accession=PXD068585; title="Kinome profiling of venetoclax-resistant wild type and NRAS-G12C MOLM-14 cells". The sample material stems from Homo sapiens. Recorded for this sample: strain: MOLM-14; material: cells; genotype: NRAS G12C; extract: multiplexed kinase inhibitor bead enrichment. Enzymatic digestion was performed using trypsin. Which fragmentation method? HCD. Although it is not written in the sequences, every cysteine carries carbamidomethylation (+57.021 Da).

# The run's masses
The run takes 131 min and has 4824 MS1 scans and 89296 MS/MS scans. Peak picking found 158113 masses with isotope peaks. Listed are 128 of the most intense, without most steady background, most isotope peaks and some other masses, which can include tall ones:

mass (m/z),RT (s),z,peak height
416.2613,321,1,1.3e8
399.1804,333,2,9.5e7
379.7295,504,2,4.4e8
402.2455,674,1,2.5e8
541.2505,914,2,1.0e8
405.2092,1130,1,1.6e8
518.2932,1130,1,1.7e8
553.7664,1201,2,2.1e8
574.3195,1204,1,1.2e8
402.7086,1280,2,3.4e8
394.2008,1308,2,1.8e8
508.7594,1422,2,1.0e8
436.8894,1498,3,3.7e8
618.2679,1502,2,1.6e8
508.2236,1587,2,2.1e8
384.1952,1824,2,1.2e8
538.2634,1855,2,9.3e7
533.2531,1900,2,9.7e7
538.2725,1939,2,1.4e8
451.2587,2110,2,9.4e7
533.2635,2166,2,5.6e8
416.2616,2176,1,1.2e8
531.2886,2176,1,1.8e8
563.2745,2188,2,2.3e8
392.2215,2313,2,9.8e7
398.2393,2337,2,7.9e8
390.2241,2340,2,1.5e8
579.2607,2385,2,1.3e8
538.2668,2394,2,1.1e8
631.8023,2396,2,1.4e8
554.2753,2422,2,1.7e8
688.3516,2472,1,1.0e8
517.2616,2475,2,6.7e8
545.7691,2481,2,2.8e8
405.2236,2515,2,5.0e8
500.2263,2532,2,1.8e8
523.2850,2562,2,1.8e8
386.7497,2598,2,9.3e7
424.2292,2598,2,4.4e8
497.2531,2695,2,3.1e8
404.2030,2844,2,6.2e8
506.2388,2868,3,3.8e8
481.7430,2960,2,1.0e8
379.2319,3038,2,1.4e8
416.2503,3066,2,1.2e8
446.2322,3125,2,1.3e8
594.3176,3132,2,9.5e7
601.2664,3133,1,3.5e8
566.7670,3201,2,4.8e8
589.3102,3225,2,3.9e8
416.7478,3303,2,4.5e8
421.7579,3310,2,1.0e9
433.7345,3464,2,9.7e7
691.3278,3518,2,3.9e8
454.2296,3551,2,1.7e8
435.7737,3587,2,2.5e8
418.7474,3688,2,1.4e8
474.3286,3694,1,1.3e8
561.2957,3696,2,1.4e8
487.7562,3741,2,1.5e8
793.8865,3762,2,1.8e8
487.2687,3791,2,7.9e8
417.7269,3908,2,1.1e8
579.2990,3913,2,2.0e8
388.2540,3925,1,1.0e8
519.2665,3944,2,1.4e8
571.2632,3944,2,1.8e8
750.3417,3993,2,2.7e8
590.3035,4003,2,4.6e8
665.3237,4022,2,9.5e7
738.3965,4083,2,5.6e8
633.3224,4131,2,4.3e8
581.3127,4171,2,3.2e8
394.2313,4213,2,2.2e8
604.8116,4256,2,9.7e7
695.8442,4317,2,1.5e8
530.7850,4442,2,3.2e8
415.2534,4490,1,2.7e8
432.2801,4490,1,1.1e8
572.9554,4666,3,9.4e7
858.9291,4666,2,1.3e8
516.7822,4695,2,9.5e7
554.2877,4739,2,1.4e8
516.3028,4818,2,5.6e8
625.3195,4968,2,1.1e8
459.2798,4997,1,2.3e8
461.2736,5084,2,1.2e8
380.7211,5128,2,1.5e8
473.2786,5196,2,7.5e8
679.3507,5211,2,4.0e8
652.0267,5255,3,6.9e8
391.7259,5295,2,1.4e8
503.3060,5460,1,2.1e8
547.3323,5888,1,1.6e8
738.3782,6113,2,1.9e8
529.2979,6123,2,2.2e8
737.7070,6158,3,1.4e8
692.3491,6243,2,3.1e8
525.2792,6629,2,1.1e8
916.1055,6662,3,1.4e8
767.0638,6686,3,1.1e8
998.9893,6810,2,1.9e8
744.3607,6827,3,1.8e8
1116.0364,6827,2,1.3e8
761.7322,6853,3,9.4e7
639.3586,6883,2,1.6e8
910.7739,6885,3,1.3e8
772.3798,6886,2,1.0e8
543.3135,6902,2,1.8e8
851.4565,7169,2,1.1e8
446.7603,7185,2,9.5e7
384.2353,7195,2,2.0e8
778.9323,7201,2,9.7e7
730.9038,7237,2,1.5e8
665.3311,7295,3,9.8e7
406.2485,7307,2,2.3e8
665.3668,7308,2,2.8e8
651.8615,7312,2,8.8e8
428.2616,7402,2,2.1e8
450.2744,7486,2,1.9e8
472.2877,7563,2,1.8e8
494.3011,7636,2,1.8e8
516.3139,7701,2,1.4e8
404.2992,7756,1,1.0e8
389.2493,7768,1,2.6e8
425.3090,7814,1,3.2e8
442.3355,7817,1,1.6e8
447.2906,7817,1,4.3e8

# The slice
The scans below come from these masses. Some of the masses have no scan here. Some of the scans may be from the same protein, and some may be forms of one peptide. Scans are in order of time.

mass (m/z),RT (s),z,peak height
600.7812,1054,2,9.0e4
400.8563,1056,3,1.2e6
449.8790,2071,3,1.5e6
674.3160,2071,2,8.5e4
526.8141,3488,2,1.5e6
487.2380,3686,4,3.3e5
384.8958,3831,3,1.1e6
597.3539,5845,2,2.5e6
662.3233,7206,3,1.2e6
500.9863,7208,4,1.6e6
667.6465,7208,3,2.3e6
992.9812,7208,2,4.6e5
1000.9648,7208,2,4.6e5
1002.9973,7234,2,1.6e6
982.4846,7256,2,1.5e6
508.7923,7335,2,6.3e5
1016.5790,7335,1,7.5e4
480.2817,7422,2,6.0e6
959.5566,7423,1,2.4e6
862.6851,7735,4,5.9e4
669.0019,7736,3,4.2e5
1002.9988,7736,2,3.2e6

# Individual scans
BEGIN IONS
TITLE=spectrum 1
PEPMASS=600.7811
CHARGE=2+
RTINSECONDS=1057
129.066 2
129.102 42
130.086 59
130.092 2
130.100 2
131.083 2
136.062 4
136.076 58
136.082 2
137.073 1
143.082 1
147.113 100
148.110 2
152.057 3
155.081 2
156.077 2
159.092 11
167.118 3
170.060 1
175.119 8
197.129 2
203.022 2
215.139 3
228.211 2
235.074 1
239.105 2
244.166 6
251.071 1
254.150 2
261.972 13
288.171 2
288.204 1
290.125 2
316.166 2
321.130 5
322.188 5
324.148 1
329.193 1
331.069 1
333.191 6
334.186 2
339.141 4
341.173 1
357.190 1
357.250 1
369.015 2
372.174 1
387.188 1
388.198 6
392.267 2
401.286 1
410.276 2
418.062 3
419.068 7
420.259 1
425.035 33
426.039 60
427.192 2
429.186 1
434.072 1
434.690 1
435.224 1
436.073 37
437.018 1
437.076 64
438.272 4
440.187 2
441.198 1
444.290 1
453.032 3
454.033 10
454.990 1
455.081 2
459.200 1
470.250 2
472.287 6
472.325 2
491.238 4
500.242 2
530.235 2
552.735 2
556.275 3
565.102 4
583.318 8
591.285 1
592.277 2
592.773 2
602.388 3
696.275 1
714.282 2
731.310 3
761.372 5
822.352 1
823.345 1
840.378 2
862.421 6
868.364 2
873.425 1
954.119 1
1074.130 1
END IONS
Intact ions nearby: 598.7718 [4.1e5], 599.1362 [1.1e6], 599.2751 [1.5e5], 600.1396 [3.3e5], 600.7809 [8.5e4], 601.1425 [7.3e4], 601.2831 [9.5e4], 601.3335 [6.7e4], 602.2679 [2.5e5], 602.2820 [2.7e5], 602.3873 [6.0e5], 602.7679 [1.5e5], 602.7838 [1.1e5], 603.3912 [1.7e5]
Fragment matches:
m/z 147.11: y_1 +K
m/z 333.19: y_2 +W
m/z 470.25: y_3 +H
m/z 761.37: y_6 +GYA
m/z 862.42: y_7 +T
m/z 500.24: y_8^2 +H
m/z 339.14: b_3 +SNH
m/z 440.19: b_4 +T
m/z 731.31: b_7 +GYA
m/z 868.36: b_8 +H
m/z 434.69: b_8^2
m/z 129.10: y_1-H2O
m/z 130.09: y_1-NH3
m/z 316.17: y_2-NH3
m/z 491.24: y_8-H2O^2
m/z 321.13: b_3-H2O
m/z 714.28: b_7-NH3
m/z 840.38: a_8
m/z 429.19: internal-GYAH
m/z 459.20: internal-HTGY
m/z 136.08: Y immonium
m/z 159.09: W immonium
Candidate: SNHTGYAHWK
Match confidence: 0.98
Other contenders: -

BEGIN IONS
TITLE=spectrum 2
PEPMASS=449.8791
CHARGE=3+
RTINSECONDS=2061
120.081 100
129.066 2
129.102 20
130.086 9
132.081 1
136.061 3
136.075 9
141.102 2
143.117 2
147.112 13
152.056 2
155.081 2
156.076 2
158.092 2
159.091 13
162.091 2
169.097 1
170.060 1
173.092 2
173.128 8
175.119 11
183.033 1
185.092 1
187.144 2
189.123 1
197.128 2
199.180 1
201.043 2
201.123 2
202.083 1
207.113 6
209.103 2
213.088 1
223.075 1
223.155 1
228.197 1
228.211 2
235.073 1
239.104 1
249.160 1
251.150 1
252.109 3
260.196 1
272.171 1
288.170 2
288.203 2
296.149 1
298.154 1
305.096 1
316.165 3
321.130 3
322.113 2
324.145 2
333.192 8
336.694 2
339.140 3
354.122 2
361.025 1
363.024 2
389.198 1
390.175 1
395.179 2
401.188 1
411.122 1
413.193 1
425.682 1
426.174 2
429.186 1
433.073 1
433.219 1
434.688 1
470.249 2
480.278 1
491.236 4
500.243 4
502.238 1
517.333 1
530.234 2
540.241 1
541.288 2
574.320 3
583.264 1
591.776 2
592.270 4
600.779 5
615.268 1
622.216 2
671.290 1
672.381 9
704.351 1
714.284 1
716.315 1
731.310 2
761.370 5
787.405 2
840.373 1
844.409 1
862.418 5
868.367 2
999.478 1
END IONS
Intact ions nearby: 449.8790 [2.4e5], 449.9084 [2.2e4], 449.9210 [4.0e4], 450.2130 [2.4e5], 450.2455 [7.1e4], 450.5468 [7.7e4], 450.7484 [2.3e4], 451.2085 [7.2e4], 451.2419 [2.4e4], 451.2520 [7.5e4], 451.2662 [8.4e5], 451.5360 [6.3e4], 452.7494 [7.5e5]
Compared with scan 1, this peptide measures about 147.07 Da heavier. The peaks in common include scan 1's y_1, y_2, y_3, y_6, y_7 and y_8^2.
Fragment matches:
m/z 147.11: y_1 +K
m/z 333.19: y_2 +W
m/z 470.25: y_3 +H
m/z 541.29: y_4 +A
m/z 704.35: y_5 +Y
m/z 761.37: y_6 +G
m/z 862.42: y_7 +T
m/z 999.48: y_8 +H
m/z 500.24: y_8^2
m/z 600.78: y_10^2 +SN
m/z 129.10: y_1-H2O
m/z 130.09: y_1-NH3
m/z 316.17: y_2-NH3
m/z 844.41: y_7-H2O
m/z 491.24: y_8-H2O^2
m/z 591.78: y_10-H2O^2
m/z 592.27: y_10-NH3^2
m/z 207.11: a_2
m/z 202.08: internal-SN
m/z 209.10: internal-AH
m/z 252.11: internal-NH
m/z 296.15: internal-HW-CO
m/z 321.13: internal-SNH-H2O
m/z 324.15: internal-HW
m/z 339.14: internal-SNH
m/z 395.18: internal-AHW
m/z 429.19: internal-GYAH
m/z 120.08: F immonium
m/z 136.08: Y immonium
m/z 159.09: W immonium
Candidate: FSNHTGYAHWK
Match confidence: 0.99
Other contenders: -

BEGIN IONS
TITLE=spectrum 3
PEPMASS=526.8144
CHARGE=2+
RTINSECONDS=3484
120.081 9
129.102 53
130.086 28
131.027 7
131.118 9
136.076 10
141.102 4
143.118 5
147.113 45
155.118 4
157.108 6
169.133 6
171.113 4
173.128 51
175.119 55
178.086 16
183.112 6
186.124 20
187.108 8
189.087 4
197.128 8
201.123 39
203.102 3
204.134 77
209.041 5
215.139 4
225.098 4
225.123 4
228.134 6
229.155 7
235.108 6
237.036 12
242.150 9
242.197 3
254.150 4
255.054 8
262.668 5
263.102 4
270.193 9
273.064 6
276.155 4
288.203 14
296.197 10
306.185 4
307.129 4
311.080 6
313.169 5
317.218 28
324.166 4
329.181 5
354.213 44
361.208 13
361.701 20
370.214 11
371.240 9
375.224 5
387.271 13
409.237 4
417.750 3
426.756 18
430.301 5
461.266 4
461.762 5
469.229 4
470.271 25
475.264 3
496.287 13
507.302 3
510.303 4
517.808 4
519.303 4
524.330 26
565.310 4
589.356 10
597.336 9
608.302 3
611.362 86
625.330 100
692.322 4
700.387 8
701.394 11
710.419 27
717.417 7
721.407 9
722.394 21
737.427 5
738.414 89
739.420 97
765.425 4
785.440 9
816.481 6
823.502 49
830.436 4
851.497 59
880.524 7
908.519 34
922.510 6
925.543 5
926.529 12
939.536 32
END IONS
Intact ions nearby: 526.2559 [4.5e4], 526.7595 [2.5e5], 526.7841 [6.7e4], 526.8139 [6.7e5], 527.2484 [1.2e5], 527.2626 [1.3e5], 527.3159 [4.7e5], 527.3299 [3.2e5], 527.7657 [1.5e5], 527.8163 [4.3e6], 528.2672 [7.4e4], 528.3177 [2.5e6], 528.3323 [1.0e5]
Fragment matches:
m/z 175.12: y_1 +R
m/z 288.20: y_2 +I
m/z 387.27: y_3 +V
m/z 524.33: y_4 +H
m/z 262.67: y_4^2
m/z 611.36: y_5 +S
m/z 306.19: y_5^2
m/z 739.42: y_6 +Q
m/z 370.21: y_6^2
m/z 426.76: y_7^2 +I
m/z 939.54: y_8 +S
m/z 470.27: y_8^2
m/z 201.12: b_2 +LS
m/z 765.43: b_7
m/z 157.11: y_1-H2O
m/z 270.19: y_2-H2O
m/z 507.30: y_4-NH3
m/z 721.41: y_6-H2O
m/z 722.39: y_6-NH3
m/z 361.21: y_6-H2O^2
m/z 361.70: y_6-NH3^2
m/z 417.75: y_7-H2O^2
m/z 922.51: y_8-NH3
m/z 461.27: y_8-H2O^2
m/z 461.76: y_8-NH3^2
m/z 183.11: b_2-H2O
m/z 296.20: b_3-H2O
m/z 173.13: a_2
m/z 737.43: a_7
m/z 517.81: parent-H2O^2
m/z 324.17: internal-SHV
m/z 329.18: internal-SIQ
Candidate: LSIQSHVIR
Match confidence: 0.99
Other contenders: -

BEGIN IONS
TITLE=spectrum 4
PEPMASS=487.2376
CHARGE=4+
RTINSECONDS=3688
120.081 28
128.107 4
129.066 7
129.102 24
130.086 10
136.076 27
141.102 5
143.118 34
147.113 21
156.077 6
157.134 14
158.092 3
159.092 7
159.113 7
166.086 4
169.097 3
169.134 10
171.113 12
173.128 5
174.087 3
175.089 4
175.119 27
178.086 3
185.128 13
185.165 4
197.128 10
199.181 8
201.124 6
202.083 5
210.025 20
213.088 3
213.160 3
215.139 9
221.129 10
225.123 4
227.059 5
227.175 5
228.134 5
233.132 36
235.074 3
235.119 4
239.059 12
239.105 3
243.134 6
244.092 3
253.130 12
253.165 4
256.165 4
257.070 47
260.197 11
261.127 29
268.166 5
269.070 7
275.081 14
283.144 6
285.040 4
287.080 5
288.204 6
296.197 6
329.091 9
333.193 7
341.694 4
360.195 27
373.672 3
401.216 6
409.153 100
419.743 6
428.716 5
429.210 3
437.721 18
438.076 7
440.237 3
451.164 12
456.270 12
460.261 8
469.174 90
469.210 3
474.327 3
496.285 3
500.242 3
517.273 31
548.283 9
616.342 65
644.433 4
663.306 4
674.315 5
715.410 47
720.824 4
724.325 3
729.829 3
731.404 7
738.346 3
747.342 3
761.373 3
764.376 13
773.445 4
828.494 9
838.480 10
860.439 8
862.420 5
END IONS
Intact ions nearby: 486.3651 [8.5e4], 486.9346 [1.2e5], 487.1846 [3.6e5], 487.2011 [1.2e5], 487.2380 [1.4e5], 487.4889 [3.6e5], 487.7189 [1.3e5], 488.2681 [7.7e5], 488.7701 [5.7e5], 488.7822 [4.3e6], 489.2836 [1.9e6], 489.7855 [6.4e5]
Against scan 2, this peptide measures about 598.31 Da heavier. The peaks in common include that scan's y_1, y_2, y_6, y_7 and y_8^2.
Fragment matches:
m/z 147.11: y_1 +K
m/z 333.19: y_2 +W
m/z 761.37: y_6
m/z 862.42: y_7 +T
m/z 500.24: y_8^2 +H
m/z 674.32: y_11^2 +FSN
m/z 738.35: y_12^2 +Q
m/z 171.11: b_2 +AV
m/z 129.10: y_1-H2O
m/z 130.09: y_1-NH3
m/z 143.12: a_2
m/z 120.08: F immonium
m/z 136.08: Y immonium
m/z 159.09: W immonium
Candidate: AVNSVQFSNHTGYAHWK
Match confidence: 0.90
Other contenders: -

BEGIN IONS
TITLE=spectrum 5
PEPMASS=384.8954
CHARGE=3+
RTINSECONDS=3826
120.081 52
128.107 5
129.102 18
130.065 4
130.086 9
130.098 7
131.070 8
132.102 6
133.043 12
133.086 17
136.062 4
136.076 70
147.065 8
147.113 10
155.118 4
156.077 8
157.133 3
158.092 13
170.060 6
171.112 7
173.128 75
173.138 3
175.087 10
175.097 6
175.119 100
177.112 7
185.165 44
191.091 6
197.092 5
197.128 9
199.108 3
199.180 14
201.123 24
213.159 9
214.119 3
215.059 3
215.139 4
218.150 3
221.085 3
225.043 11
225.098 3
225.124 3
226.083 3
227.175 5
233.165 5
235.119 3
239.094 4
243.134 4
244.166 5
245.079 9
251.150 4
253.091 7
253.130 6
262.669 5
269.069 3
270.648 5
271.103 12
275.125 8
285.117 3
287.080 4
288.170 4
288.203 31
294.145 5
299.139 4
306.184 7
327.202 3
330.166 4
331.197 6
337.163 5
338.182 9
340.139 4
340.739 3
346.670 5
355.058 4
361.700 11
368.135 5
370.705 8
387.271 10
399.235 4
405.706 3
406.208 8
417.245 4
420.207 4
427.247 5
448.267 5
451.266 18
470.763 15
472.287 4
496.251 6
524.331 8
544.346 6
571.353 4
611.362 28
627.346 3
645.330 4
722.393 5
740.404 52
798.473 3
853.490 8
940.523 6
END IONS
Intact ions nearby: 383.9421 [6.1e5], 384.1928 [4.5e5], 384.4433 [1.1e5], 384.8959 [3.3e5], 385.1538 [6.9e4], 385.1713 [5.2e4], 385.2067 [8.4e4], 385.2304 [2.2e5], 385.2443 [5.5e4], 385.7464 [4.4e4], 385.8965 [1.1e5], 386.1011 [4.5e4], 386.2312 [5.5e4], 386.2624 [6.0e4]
Against scan 3, the neutral mass is about 100.05 Da heavier. Shared peaks include scan 3's y_1, y_2, y_3, y_4, y_4^2, y_5 and y_5^2.
Fragment matches:
m/z 175.12: y_1 +R
m/z 288.20: y_2 +I
m/z 387.27: y_3 +V
m/z 524.33: y_4 +H
m/z 262.67: y_4^2
m/z 611.36: y_5 +S
m/z 306.18: y_5^2
m/z 740.40: y_6 +Q(+0.98)
m/z 370.71: y_6^2
m/z 853.49: y_7 +I
m/z 427.25: y_7^2
m/z 940.52: y_8 +S
m/z 470.76: y_8^2
m/z 213.16: b_2 +VL
m/z 158.09: y_1-NH3
m/z 722.39: y_6-H2O
m/z 361.70: y_6-H2O^2
m/z 185.17: a_2
m/z 330.17: internal-SIQ(+0.98)
Candidate: VLSIQ(+0.98)SHVIR
Match confidence: 0.99
Other contenders: -

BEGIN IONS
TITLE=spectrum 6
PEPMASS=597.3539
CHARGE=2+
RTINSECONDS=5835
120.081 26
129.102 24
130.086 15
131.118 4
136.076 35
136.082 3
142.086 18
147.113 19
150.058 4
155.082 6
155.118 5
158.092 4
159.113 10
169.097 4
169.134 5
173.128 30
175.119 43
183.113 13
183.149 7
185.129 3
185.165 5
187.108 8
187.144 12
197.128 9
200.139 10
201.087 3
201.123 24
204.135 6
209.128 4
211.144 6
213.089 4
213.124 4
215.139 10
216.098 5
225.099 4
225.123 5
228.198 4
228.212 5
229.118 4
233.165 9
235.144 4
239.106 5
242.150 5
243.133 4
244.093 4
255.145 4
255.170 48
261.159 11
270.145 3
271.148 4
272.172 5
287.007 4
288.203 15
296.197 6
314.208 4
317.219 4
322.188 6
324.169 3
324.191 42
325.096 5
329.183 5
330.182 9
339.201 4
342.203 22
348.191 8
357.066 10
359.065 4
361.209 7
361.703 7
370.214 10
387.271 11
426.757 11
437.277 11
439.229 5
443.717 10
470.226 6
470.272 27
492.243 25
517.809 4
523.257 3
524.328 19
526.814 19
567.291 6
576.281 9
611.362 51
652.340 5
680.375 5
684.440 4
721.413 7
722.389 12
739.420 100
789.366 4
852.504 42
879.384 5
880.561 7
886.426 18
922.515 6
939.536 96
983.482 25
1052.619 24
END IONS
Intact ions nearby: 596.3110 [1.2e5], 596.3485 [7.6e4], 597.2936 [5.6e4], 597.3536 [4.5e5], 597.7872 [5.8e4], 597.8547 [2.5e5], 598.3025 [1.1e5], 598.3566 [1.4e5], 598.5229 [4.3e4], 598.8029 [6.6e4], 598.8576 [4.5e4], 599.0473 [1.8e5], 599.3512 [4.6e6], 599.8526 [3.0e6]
Compared with scan 5, this peptide measures about 41.03 Da heavier. Recurring here: scan 5's y_1, y_2, y_3, y_4 and y_5.
Fragment matches:
m/z 175.12: y_1 +R
m/z 288.20: y_2 +I
m/z 387.27: y_3 +V
m/z 524.33: y_4 +H
m/z 611.36: y_5 +S
m/z 739.42: y_6 +Q
m/z 370.21: y_6^2
m/z 852.50: y_7 +I
m/z 426.76: y_7^2
m/z 939.54: y_8 +S
m/z 470.27: y_8^2
m/z 1052.62: y_9 +L
m/z 526.81: y_9^2
m/z 142.09: b_1 +(+42.01)-V
m/z 255.17: b_2 +L
m/z 342.20: b_3 +S
m/z 158.09: y_1-NH3
m/z 721.41: y_6-H2O
m/z 722.39: y_6-NH3
m/z 361.21: y_6-H2O^2
m/z 361.70: y_6-NH3^2
m/z 922.52: y_8-NH3
m/z 517.81: y_9-H2O^2
m/z 324.19: b_3-H2O
m/z 437.28: b_4-H2O
m/z 314.21: a_3
m/z 173.13: internal-LS-CO
m/z 183.11: internal-LS-H2O
m/z 201.12: internal-LS
m/z 216.10: internal-QS
m/z 225.10: internal-SH
m/z 242.15: internal-IQ
m/z 324.17: internal-SHV
m/z 329.18: internal-SIQ
Candidate: (+42.01)-VLSIQSHVIR
Match confidence: 0.85
Other contenders: -

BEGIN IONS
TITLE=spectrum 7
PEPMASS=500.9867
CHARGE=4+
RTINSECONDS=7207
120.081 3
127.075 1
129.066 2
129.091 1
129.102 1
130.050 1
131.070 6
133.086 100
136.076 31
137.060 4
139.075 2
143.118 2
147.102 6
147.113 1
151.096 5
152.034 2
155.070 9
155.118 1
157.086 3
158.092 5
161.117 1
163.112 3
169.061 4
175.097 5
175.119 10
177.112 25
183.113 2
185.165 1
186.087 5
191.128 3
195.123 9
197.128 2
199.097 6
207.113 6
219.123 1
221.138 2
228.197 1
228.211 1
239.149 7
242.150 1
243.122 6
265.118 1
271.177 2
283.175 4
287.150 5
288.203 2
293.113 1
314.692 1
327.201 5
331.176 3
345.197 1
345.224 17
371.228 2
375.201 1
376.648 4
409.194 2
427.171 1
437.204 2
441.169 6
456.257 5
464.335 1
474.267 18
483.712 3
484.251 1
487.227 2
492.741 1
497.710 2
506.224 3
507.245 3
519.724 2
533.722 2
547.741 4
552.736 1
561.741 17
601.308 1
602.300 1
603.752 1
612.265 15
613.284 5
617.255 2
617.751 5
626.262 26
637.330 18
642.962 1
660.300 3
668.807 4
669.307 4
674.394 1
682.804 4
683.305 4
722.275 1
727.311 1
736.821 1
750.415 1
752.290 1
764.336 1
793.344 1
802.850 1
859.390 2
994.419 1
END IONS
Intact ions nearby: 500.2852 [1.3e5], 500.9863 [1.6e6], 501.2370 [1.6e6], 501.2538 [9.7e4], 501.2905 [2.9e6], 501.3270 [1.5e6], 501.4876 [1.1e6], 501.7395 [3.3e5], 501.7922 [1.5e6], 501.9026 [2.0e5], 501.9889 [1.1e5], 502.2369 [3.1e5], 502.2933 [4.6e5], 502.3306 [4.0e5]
Fragment matches:
m/z 175.12: y_1 +R
m/z 288.20: y_2 +L
m/z 345.22: y_3 +G
m/z 474.27: y_4 +E
m/z 637.33: y_5 +Y
m/z 750.42: y_6 +L
m/z 186.09: b_2 +GQ
m/z 752.29: b_7
m/z 994.42: b_9 +EL
m/z 271.18: y_2-NH3
m/z 456.26: y_4-H2O
m/z 736.82: y_12-NH3^2
m/z 793.34: y_13-H2O^2
m/z 169.06: b_2-NH3
m/z 158.09: a_2
m/z 327.20: internal-VLN
m/z 136.08: Y immonium
Candidate: GQVLNSDELQELYEGLR with a calcium ion in place of two protons (+37.947 Da); the site is not settled
Match confidence: 0.90
Other contenders: -

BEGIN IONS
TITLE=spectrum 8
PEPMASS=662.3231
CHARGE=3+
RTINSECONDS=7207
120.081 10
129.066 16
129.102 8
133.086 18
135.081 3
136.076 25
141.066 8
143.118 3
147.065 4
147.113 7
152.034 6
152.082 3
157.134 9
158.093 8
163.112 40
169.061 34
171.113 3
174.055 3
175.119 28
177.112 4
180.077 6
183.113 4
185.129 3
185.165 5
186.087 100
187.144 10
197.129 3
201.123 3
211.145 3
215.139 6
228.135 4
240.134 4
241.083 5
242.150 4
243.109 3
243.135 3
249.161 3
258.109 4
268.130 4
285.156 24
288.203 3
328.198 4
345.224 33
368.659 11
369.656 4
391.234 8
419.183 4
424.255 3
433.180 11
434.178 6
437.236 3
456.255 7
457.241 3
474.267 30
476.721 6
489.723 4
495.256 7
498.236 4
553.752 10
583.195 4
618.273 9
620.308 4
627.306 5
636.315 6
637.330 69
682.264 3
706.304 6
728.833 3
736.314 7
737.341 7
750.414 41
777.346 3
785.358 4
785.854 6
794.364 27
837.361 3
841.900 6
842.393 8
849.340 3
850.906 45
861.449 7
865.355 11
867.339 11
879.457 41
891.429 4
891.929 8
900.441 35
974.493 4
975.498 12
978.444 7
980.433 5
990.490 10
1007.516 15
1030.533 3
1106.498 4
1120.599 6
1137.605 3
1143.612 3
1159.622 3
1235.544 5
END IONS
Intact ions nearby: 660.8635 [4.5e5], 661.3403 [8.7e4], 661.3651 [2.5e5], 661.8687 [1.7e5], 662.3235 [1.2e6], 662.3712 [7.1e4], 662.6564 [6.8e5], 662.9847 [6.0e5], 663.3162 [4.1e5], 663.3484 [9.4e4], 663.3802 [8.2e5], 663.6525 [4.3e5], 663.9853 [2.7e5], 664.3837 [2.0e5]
Against scan 7, the neutral mass is about 15.97 Da lighter. The peaks in common include scan 7's b_2, y_1, y_2, y_3, y_4, y_5 and y_6. Moved by the same mass: that scan's b_9 to 978.44.
Fragment matches:
m/z 175.12: y_1 +R
m/z 288.20: y_2 +L
m/z 345.22: y_3 +G
m/z 474.27: y_4 +E
m/z 637.33: y_5 +Y
m/z 750.41: y_6 +L
m/z 879.46: y_7 +E
m/z 1007.52: y_8 +Q
m/z 1120.60: y_9 +L
m/z 737.34: y_12^2 +SD(+21.98)E
m/z 794.36: y_13^2 +N
m/z 850.91: y_14^2 +L
m/z 900.44: y_15^2 +V
m/z 186.09: b_2 +GQ
m/z 285.16: b_3 +V
m/z 978.44: b_9
m/z 1106.50: b_10 +Q
m/z 1235.54: b_11 +E
m/z 328.20: y_3-NH3
m/z 456.26: y_4-H2O
m/z 457.24: y_4-NH3
m/z 620.31: y_5-NH3
m/z 861.45: y_7-H2O
m/z 990.49: y_8-NH3
m/z 728.83: y_12-NH3^2
m/z 785.36: y_13-H2O^2
m/z 785.85: y_13-NH3^2
m/z 841.90: y_14-H2O^2
m/z 842.39: y_14-NH3^2
m/z 891.43: y_15-H2O^2
m/z 891.93: y_15-NH3^2
m/z 169.06: b_2-NH3
m/z 268.13: b_3-NH3
m/z 495.26: b_5-NH3
m/z 158.09: a_2
m/z 143.12: internal-GL-CO
m/z 171.11: internal-GL
m/z 215.14: internal-EL-CO
m/z 228.14: internal-QV
m/z 242.15: internal-LQ
m/z 243.14: internal-EL
m/z 258.11: internal-QE
m/z 136.08: Y immonium
Candidate: GQVLNSDELQELYEGLR and a sodium ion in place of a proton (+21.982 Da), position not fixed by the fragments
Match confidence: 0.90
Other contenders: -

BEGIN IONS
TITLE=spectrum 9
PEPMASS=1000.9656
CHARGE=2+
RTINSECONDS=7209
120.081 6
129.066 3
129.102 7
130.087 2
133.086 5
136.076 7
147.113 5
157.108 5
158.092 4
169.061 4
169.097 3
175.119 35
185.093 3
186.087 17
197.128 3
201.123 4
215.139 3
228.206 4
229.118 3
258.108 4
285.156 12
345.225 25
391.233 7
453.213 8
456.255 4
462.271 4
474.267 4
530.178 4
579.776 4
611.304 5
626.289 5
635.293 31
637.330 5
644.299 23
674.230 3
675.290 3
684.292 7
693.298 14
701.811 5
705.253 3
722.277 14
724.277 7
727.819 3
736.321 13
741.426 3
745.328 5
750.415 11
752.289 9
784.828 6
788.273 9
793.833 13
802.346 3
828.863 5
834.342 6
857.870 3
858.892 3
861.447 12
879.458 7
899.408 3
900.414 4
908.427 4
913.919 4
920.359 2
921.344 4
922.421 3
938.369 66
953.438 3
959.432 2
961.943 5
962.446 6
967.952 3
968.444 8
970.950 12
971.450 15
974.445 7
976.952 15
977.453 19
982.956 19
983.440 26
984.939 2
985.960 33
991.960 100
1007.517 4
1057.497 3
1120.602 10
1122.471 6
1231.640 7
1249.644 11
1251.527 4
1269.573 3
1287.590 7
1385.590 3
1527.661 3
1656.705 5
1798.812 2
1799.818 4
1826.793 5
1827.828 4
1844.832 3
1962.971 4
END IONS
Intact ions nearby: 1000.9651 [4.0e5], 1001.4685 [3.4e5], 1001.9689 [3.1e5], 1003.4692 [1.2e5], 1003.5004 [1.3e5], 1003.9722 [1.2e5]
The same neutral mass as scan 7, in a different charge state and at about the same time. Recurring here: that scan's b_2, b_7, y_1, y_3, y_4, y_5 and y_6.
Fragment matches:
m/z 175.12: y_1 +R
m/z 345.23: y_3 +GL
m/z 474.27: y_4 +E
m/z 637.33: y_5 +Y
m/z 750.42: y_6 +L
m/z 879.46: y_7 +E
m/z 1007.52: y_8 +Q
m/z 1120.60: y_9 +L
m/z 1249.64: y_10 +E
m/z 701.81: y_11^2 +D(+37.95)
m/z 745.33: y_12^2 +S
m/z 802.35: y_13^2 +N
m/z 858.89: y_14^2 +L
m/z 908.43: y_15^2 +V
m/z 186.09: b_2 +GQ
m/z 285.16: b_3 +V
m/z 752.29: b_7
m/z 1122.47: b_10 +ELQ
m/z 1251.53: b_11 +E
m/z 1527.66: b_13 +LY
m/z 1656.71: b_14 +E
m/z 157.11: y_1-H2O
m/z 456.26: y_4-H2O
m/z 861.45: y_7-H2O
m/z 1231.64: y_10-H2O
m/z 1385.59: y_11-NH3
m/z 693.30: y_11-NH3^2
m/z 736.32: y_12-H2O^2
m/z 793.83: y_13-NH3^2
m/z 1798.81: y_15-NH3
m/z 169.06: b_2-NH3
m/z 158.09: a_2
m/z 991.96: parent-H2O^2
m/z 258.11: internal-QE
m/z 136.08: Y immonium
m/z 1799.82: y_15-NH3+i
Candidate: GQVLNSDELQELYEGLR plus a calcium ion in place of two protons (+37.947 Da), site not determined
Match confidence: 0.90
Other contenders: -

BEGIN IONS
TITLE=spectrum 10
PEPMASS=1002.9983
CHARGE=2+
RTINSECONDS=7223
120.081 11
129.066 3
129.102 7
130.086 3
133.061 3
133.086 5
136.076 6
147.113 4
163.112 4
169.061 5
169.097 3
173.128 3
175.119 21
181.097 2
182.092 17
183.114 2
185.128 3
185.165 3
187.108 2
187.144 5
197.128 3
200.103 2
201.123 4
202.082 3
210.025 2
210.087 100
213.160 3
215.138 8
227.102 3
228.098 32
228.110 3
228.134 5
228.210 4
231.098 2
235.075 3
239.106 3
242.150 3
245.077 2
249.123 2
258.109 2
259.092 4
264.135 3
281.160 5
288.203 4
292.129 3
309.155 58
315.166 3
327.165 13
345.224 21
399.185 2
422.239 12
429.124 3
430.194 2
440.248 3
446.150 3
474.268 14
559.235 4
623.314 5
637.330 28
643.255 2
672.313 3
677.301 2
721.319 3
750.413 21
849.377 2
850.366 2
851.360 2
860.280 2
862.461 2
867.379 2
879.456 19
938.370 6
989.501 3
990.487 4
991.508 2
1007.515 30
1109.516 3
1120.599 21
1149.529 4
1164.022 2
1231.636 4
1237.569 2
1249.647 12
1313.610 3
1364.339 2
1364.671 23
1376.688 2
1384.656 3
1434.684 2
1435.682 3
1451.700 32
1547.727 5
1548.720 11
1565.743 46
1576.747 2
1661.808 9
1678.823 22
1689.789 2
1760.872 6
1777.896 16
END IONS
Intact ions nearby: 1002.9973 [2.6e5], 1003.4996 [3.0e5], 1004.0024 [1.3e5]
Relative to scan 7, the neutral mass is about 4.06 Da heavier. Recurring here: that scan's y_1, y_2, y_3, y_4, y_5 and y_6.
Fragment matches:
m/z 175.12: y_1 +R
m/z 288.20: y_2 +L
m/z 345.22: y_3 +G
m/z 474.27: y_4 +E
m/z 637.33: y_5 +Y
m/z 750.41: y_6 +L
m/z 879.46: y_7 +E
m/z 1007.52: y_8 +Q
m/z 1120.60: y_9 +L
m/z 1249.65: y_10 +E
m/z 1364.67: y_11 +D
m/z 1451.70: y_12 +S
m/z 1565.74: y_13 +N
m/z 1678.82: y_14 +L
m/z 1777.90: y_15 +V
m/z 228.10: b_2 +(+42.01)-GQ
m/z 327.17: b_3 +V
m/z 440.25: b_4 +L
m/z 989.50: y_8-H2O
m/z 990.49: y_8-NH3
m/z 1231.64: y_10-H2O
m/z 1434.68: y_12-NH3
m/z 1547.73: y_13-H2O
m/z 1548.72: y_13-NH3
m/z 1661.81: y_14-NH3
m/z 1760.87: y_15-NH3
m/z 210.09: b_2-H2O
m/z 309.16: b_3-H2O
m/z 422.24: b_4-H2O
m/z 623.31: b_6-H2O
m/z 867.38: b_8-H2O
m/z 1109.52: b_10-NH3
m/z 1237.57: b_11-H2O
m/z 200.10: a_2
m/z 185.17: internal-VL-CO
m/z 202.08: internal-NS
m/z 213.16: internal-VL
m/z 228.13: internal-QV
m/z 242.15: internal-LQ
m/z 245.08: internal-DE
m/z 258.11: internal-QE
m/z 315.17: internal-LNS
m/z 430.19: internal-LNSD
m/z 446.15: internal-NSDE
m/z 136.08: Y immonium
m/z 1435.68: y_12-NH3+i
Candidate: (+42.01)-GQVLNSDELQELYEGLR
Match confidence: 0.70
Other contenders: -

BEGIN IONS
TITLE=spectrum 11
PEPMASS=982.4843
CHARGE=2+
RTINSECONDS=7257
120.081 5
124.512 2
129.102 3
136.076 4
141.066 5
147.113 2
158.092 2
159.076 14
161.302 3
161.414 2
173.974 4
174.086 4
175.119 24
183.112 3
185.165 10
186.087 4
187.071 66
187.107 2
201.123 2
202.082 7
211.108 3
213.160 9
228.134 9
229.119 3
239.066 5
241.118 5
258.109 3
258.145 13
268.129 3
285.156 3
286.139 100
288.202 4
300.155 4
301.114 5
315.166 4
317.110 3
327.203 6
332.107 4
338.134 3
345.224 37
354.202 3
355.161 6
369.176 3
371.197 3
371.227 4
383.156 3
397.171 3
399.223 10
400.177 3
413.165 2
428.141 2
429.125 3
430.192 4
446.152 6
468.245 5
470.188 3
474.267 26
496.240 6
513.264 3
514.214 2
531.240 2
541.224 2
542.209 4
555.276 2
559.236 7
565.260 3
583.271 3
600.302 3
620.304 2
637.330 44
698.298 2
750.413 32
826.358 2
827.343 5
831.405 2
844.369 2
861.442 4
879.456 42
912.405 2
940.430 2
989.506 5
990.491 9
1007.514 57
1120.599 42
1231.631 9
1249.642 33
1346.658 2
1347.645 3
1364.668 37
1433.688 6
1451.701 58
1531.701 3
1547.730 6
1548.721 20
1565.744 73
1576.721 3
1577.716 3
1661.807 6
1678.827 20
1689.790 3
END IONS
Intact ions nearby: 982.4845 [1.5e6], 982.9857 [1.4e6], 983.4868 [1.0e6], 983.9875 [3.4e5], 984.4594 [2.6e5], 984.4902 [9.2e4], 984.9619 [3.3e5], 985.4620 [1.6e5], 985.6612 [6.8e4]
Against scan 8, the neutral mass is about 20.99 Da lighter. Shared peaks include that scan's y_2, y_3, y_4, y_5, y_6, y_7, y_8 and y_9.
Fragment matches:
m/z 175.12: y_1 +R
m/z 288.20: y_2 +L
m/z 345.22: y_3 +G
m/z 474.27: y_4 +E
m/z 637.33: y_5 +Y
m/z 750.41: y_6 +L
m/z 879.46: y_7 +E
m/z 1007.51: y_8 +Q
m/z 1120.60: y_9 +L
m/z 1249.64: y_10 +E
m/z 1364.67: y_11 +D
m/z 1451.70: y_12 +S
m/z 1565.74: y_13 +N
m/z 1678.83: y_14 +L
m/z 187.07: b_2 +GQ(+0.98)
m/z 286.14: b_3 +V
m/z 399.22: b_4 +L
m/z 513.26: b_5 +N
m/z 600.30: b_6 +S
m/z 844.37: b_8 +DE
m/z 158.09: y_1-NH3
m/z 620.30: y_5-NH3
m/z 861.44: y_7-H2O
m/z 989.51: y_8-H2O
m/z 990.49: y_8-NH3
m/z 1231.63: y_10-H2O
m/z 1346.66: y_11-H2O
m/z 1347.65: y_11-NH3
m/z 1433.69: y_12-H2O
m/z 1547.73: y_13-H2O
m/z 1548.72: y_13-NH3
m/z 1661.81: y_14-NH3
m/z 831.41: y_14-NH3^2
m/z 268.13: b_3-H2O
m/z 496.24: b_5-NH3
m/z 583.27: b_6-NH3
m/z 698.30: b_7-NH3
m/z 826.36: b_8-H2O
m/z 827.34: b_8-NH3
m/z 940.43: b_9-NH3
m/z 159.08: a_2
m/z 258.15: a_3
m/z 371.23: a_4
m/z 174.09: internal-NS-CO
m/z 185.17: internal-VL-CO
m/z 201.12: internal-Q(+0.98)V-CO
m/z 202.08: internal-NS
m/z 213.16: internal-VL
m/z 228.13: internal-LN
m/z 229.12: internal-Q(+0.98)V
m/z 258.11: internal-QE
m/z 300.16: internal-EGL
m/z 315.17: internal-LNS
m/z 317.11: internal-NSD
m/z 327.20: internal-VLN
m/z 332.11: internal-SDE
m/z 430.19: internal-LNSD
m/z 446.15: internal-NSDE
m/z 136.08: Y immonium
Candidate: GQ(+0.98)VLNSDELQELYEGLR
Match confidence: 0.98
Other contenders: -

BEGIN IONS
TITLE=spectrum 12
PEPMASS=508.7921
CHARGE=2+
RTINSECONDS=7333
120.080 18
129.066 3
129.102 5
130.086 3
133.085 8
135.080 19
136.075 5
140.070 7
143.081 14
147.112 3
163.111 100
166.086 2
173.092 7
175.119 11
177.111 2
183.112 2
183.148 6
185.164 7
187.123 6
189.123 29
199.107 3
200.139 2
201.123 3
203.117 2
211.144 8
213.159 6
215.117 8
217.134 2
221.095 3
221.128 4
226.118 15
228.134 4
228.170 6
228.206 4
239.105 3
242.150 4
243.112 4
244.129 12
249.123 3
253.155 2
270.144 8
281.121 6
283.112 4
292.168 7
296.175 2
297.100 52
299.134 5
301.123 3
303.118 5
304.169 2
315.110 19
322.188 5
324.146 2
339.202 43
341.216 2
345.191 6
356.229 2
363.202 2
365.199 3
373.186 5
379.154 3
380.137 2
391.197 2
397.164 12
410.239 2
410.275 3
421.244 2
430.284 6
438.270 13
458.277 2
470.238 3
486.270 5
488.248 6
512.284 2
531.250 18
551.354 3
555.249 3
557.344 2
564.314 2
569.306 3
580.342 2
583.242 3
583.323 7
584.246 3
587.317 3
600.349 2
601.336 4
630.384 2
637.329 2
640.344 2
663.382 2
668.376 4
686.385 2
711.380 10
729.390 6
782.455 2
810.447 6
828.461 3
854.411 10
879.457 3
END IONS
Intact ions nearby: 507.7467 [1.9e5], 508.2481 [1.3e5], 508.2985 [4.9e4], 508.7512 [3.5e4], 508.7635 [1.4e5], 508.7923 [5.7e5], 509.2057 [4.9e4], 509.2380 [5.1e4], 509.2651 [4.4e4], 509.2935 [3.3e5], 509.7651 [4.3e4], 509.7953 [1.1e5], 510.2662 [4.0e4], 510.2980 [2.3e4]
Fragment matches:
m/z 189.12: y_2 +LG
m/z 143.08: b_2 +AA
m/z 244.13: b_3 +T
m/z 391.20: b_4 +F
m/z 488.25: b_5 +P
m/z 601.34: b_6 +L
m/z 729.39: b_7 +Q
m/z 828.46: b_8 +V
m/z 226.12: b_3-H2O
m/z 373.19: b_4-H2O
m/z 470.24: b_5-H2O
m/z 583.32: b_6-H2O
m/z 711.38: b_7-H2O
m/z 810.45: b_8-H2O
m/z 363.20: a_4
m/z 120.08: F immonium
Candidate: AATFPLQVLG
Match confidence: 0.99
Other contenders: -

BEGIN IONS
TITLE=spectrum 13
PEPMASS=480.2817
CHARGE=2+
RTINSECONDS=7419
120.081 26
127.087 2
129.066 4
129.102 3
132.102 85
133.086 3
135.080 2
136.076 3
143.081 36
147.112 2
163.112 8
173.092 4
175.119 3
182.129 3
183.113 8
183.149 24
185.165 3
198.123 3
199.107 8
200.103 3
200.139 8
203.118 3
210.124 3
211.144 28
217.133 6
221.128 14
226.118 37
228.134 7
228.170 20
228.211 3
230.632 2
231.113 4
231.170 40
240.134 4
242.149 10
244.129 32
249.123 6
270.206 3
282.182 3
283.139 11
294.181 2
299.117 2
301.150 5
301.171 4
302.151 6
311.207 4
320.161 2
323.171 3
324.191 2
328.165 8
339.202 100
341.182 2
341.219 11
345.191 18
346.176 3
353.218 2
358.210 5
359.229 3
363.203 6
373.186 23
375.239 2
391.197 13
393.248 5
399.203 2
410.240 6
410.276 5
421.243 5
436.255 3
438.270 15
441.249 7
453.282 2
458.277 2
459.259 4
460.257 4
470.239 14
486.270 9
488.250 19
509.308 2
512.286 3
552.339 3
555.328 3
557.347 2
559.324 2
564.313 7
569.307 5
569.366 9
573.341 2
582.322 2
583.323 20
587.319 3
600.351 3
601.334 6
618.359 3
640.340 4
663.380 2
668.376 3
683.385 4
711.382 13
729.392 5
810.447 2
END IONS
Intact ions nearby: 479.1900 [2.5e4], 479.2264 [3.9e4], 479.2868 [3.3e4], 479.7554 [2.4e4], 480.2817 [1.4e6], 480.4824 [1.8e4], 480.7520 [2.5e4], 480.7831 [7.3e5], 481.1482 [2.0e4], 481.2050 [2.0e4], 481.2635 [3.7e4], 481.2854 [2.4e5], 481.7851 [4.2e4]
Compared with scan 12, the neutral mass is about 57.02 Da lighter. The peaks in common include scan 12's b_2, b_3, b_4, b_5, b_6 and b_7. Moved by the same mass: scan 12's y_2 to 132.10 (y_1 here).
Fragment matches:
m/z 132.10: y_1 +L
m/z 231.17: y_2 +V
m/z 359.23: y_3 +Q
m/z 569.37: y_5 +PL
m/z 143.08: b_2 +AA
m/z 244.13: b_3 +T
m/z 391.20: b_4 +F
m/z 488.25: b_5 +P
m/z 601.33: b_6 +L
m/z 729.39: b_7 +Q
m/z 341.22: y_3-H2O
m/z 552.34: y_5-NH3
m/z 226.12: b_3-H2O
m/z 373.19: b_4-H2O
m/z 470.24: b_5-H2O
m/z 583.32: b_6-H2O
m/z 711.38: b_7-H2O
m/z 810.45: b_8-H2O
m/z 363.20: a_4
m/z 460.26: a_5
m/z 573.34: a_6
m/z 173.09: internal-AT
m/z 183.15: internal-PL-CO
m/z 200.14: internal-QV-CO
m/z 211.14: internal-PL
m/z 221.13: internal-TF-CO
m/z 228.13: internal-QV
m/z 231.11: internal-TF-H2O
m/z 242.15: internal-LQ
m/z 249.12: internal-TF
m/z 302.15: internal-ATF-H2O
m/z 320.16: internal-ATF
m/z 328.17: internal-TFP-H2O
m/z 339.20: internal-PLQ
m/z 346.18: internal-TFP
m/z 358.21: internal-FPL
m/z 438.27: internal-PLQV
m/z 459.26: internal-TFPL
m/z 486.27: internal-FPLQ
m/z 120.08: F immonium
Candidate: AATFPLQVL
Match confidence: 0.99
Other contenders: -

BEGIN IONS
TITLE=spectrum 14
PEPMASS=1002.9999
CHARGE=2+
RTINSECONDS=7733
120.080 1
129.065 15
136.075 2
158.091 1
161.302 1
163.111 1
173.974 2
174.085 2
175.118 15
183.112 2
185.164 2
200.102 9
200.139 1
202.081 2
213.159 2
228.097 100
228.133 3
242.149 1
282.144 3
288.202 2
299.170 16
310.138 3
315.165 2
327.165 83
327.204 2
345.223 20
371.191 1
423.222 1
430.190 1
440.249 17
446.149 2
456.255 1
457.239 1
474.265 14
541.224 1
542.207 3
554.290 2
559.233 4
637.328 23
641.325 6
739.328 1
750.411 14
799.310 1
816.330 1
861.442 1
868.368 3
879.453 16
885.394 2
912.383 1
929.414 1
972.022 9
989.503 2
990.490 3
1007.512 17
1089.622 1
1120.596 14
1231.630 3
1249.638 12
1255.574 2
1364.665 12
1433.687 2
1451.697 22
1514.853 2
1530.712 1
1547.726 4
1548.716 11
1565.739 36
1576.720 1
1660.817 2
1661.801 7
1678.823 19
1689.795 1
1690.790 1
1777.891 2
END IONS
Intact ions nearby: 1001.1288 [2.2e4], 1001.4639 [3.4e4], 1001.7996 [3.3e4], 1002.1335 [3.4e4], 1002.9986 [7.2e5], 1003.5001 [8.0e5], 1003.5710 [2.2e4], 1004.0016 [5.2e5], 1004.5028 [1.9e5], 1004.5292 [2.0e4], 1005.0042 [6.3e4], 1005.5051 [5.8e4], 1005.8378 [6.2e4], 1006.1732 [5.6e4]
Against scan 7, the neutral mass is about 4.07 Da heavier. The peaks in common include scan 7's y_1, y_2, y_3, y_4, y_5 and y_6.
Fragment matches:
m/z 175.12: y_1 +R
m/z 288.20: y_2 +L
m/z 345.22: y_3 +G
m/z 474.27: y_4 +E
m/z 637.33: y_5 +Y
m/z 750.41: y_6 +L
m/z 879.45: y_7 +E
m/z 1007.51: y_8 +Q
m/z 1120.60: y_9 +L
m/z 1249.64: y_10 +E
m/z 1364.67: y_11 +D
m/z 1451.70: y_12 +S
m/z 1565.74: y_13 +N
m/z 1678.82: y_14 +L
m/z 1777.89: y_15 +V
m/z 228.10: b_2 +(+42.01)-GQ
m/z 327.17: b_3 +V
m/z 440.25: b_4 +L
m/z 554.29: b_5 +N
m/z 641.33: b_6 +S
m/z 885.39: b_8 +DE
m/z 1255.57: b_11 +LQE
m/z 158.09: y_1-NH3
m/z 456.26: y_4-H2O
m/z 457.24: y_4-NH3
m/z 861.44: y_7-H2O
m/z 989.50: y_8-H2O
m/z 990.49: y_8-NH3
m/z 1231.63: y_10-H2O
m/z 1433.69: y_12-H2O
m/z 1547.73: y_13-H2O
m/z 1548.72: y_13-NH3
m/z 1660.82: y_14-H2O
m/z 1661.80: y_14-NH3
m/z 310.14: b_3-NH3
m/z 423.22: b_4-NH3
m/z 739.33: b_7-NH3
m/z 868.37: b_8-NH3
m/z 200.10: a_2
m/z 299.17: a_3
m/z 174.09: internal-NS-CO
m/z 185.16: internal-VL-CO
m/z 200.14: internal-QV-CO
m/z 202.08: internal-NS
m/z 213.16: internal-VL
m/z 228.13: internal-QV
m/z 242.15: internal-LQ
m/z 315.17: internal-LNS
m/z 327.20: internal-VLN
m/z 371.19: internal-ELQ
m/z 430.19: internal-LNSD
m/z 446.15: internal-NSDE
m/z 136.08: Y immonium
Candidate: (+42.01)-GQVLNSDELQELYEGLR
Match confidence: 0.85
Other contenders: -

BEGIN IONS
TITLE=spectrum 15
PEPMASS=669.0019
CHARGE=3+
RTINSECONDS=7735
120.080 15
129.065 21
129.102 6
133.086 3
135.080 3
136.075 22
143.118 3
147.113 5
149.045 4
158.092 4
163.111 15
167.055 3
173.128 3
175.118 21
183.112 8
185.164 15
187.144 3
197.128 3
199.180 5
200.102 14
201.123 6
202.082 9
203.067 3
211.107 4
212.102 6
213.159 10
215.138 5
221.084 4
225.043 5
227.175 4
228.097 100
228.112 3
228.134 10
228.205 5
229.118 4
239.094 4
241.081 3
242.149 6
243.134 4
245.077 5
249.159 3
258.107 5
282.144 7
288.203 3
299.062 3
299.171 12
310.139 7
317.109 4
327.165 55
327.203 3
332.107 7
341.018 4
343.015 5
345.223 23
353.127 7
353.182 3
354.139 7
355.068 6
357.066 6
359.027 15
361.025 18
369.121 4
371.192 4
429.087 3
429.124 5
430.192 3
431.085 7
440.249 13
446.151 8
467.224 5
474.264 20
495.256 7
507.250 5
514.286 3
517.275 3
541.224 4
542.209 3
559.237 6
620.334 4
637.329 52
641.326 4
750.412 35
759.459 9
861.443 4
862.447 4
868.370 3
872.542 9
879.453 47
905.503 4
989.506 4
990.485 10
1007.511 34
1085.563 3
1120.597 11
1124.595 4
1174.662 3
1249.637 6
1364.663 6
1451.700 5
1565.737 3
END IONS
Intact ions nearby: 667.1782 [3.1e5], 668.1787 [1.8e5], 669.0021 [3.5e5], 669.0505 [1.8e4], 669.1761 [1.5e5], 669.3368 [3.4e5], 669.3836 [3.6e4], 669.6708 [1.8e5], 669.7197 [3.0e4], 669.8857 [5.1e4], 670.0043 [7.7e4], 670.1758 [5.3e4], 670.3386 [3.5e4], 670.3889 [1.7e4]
Same neutral mass as scan 14, at another charge and at about the same time. Shared peaks include that scan's y_6, y_7, y_8, y_9, y_10, y_11, y_12 and y_13.
Fragment matches:
m/z 175.12: y_1 +R
m/z 288.20: y_2 +L
m/z 345.22: y_3 +G
m/z 474.26: y_4 +E
m/z 637.33: y_5 +Y
m/z 750.41: y_6 +L
m/z 879.45: y_7 +E
m/z 1007.51: y_8 +Q
m/z 1120.60: y_9 +L
m/z 1249.64: y_10 +E
m/z 1364.66: y_11 +D
m/z 1451.70: y_12 +S
m/z 1565.74: y_13 +N
m/z 228.10: b_2 +(+42.01)-GQ
m/z 327.17: b_3 +V
m/z 440.25: b_4 +L
m/z 641.33: b_6 +NS
m/z 158.09: y_1-NH3
m/z 861.44: y_7-H2O
m/z 989.51: y_8-H2O
m/z 990.49: y_8-NH3
m/z 495.26: y_8-H2O^2
m/z 310.14: b_3-NH3
m/z 868.37: b_8-NH3
m/z 200.10: a_2
m/z 299.17: a_3
m/z 185.16: internal-VL-CO
m/z 202.08: internal-NS
m/z 203.07: internal-SD
m/z 213.16: internal-VL
m/z 215.14: internal-EL-CO
m/z 228.13: internal-QV
m/z 242.15: internal-LQ
m/z 243.13: internal-EL
m/z 245.08: internal-DE
m/z 258.11: internal-QE
m/z 317.11: internal-NSD
m/z 327.20: internal-VLN
m/z 332.11: internal-SDE
m/z 353.18: internal-ELQ-H2O
m/z 371.19: internal-ELQ
m/z 430.19: internal-LNSD
m/z 446.15: internal-NSDE
m/z 136.08: Y immonium
m/z 862.45: y_7-H2O+i
Candidate: (+42.01)-GQVLNSDELQELYEGLR
Match confidence: 0.85
Other contenders: -

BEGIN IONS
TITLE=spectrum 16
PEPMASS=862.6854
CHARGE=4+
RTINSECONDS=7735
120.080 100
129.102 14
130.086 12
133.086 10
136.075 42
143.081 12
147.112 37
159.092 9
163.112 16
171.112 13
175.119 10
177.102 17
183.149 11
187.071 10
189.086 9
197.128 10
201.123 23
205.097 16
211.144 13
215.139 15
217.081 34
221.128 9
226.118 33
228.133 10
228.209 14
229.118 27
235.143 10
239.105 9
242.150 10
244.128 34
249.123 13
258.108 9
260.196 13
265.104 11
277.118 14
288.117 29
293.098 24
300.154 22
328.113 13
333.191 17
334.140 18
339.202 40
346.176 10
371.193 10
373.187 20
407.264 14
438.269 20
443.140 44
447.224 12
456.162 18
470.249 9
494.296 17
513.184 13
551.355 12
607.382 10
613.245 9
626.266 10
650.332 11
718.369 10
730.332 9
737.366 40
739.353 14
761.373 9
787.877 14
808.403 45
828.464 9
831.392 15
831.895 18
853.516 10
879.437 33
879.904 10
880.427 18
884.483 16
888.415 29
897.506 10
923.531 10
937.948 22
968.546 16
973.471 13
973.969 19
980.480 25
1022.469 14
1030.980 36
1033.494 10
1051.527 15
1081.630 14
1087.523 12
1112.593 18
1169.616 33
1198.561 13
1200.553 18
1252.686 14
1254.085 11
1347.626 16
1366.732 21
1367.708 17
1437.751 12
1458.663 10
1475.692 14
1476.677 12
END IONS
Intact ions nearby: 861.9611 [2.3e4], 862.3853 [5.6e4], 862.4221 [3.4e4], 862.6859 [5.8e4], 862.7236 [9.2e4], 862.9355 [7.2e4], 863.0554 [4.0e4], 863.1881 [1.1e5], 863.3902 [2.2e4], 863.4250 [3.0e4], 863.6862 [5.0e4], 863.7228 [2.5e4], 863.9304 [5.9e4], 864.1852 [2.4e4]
Relative to scan 4, the neutral mass is about 1501.79 Da heavier. Recurring here: that scan's y_1, y_2 and y_6.
Fragment matches:
m/z 147.11: y_1 +K
m/z 333.19: y_2 +W
m/z 470.25: y_3 +H
m/z 761.37: y_6 +GYA
m/z 1200.55: y_10
m/z 1347.63: y_11 +F
m/z 1475.69: y_12 +Q
m/z 787.88: y_13^2 +V
m/z 831.39: y_14^2 +S
m/z 888.42: y_15^2 +N
m/z 937.95: y_16^2 +V
m/z 973.47: y_17^2 +A
m/z 1030.98: y_18^2 +D
m/z 1087.52: y_19^2 +I
m/z 1254.09: y_22^2 +GFE
m/z 143.08: b_2 +AA
m/z 244.13: b_3 +T
m/z 828.46: b_8
m/z 129.10: y_1-H2O
m/z 130.09: y_1-NH3
m/z 1458.66: y_12-NH3
m/z 879.90: y_15-NH3^2
m/z 1022.47: y_18-NH3^2
m/z 226.12: b_3-H2O
m/z 373.19: b_4-H2O
m/z 923.53: b_9-H2O
m/z 300.15: internal-IDA
m/z 334.14: internal-GFE
m/z 339.20: internal-PLQ
m/z 346.18: internal-TFP
m/z 438.27: internal-PLQV
m/z 447.22: internal-LGFE
m/z 551.36: internal-PLQVL
m/z 120.08: F immonium
m/z 136.08: Y immonium
m/z 159.09: W immonium
m/z 831.90: y_14^2+i
m/z 973.97: y_17^2+i
Candidate: AATFPLQVLGFEIDAVNSVQFSNHTGYAHWK
Match confidence: 0.99
Other contenders: -
Likely also present: SEAANGNLDFVLSFLK/2 at m/z 862.95, with b_2 217.08, y_2 260.20, b_3 288.12, y_3 407.26, y_4 494.30, y_5 607.38, y_7 853.52, y_8 968.55, y_9 1081.63, y_11 1252.69, y_12 1366.73

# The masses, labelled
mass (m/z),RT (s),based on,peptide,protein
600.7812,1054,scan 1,SNHTGYAHWK,PDXK
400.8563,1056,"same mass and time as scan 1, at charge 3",SNHTGYAHWK,PDXK
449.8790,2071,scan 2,FSNHTGYAHWK,PDXK
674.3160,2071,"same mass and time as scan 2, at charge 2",FSNHTGYAHWK,PDXK
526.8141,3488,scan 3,LSIQSHVIR,PDXK
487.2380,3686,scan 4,AVNSVQFSNHTGYAHWK,PDXK
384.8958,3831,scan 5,VLSIQ(+0.98)SHVIR,PDXK
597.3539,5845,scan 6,(+42.01)-VLSIQSHVIR,PDXK
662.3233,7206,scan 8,"GQVLNSDELQELYEGLR and a sodium ion in place of a proton (+21.982 Da), position not fixed by the fragments",PDXK
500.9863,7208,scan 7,GQVLNSDELQELYEGLR + a calcium ion in place of two protons (+37.947 Da) (site open),PDXK
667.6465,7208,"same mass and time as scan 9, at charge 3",GQVLNSDELQELYEGLR + a calcium ion in place of two protons (+37.947 Da) (site open),PDXK
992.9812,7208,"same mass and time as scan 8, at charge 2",GQVLNSDELQELYEGLR with a sodium ion in place of a proton (+21.982 Da) (unlocalised),PDXK
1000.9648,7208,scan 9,"GQVLNSDELQELYEGLR and a calcium ion in place of two protons (+37.947 Da), position not fixed by the fragments",PDXK
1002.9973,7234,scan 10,(+42.01)-GQVLNSDELQELYEGLR (uncertain),"PDXK, if the peptide is right"
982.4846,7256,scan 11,GQ(+0.98)VLNSDELQELYEGLR,PDXK
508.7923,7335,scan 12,AATFPLQVLG,PDXK
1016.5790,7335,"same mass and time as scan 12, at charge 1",AATFPLQVLG,PDXK
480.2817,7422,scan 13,AATFPLQVL,PDXK
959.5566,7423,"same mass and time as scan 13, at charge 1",AATFPLQVL,PDXK
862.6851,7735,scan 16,AATFPLQVLGFEIDAVNSVQFSNHTGYAHWK,PDXK
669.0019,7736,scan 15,(+42.01)-GQVLNSDELQELYEGLR,PDXK
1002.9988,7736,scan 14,(+42.01)-GQVLNSDELQELYEGLR,PDXK

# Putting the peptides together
- Scans 1, 2, 3, 4, 5, 6, 7, 8, 9, 11, 12, 13, 14, 15 and 16: 9 peptides of Pyridoxal kinase (PDXK, O00764). These scans cover residues 7-16 and 23-70 of its 312 residues. Scan 10 may belong here too.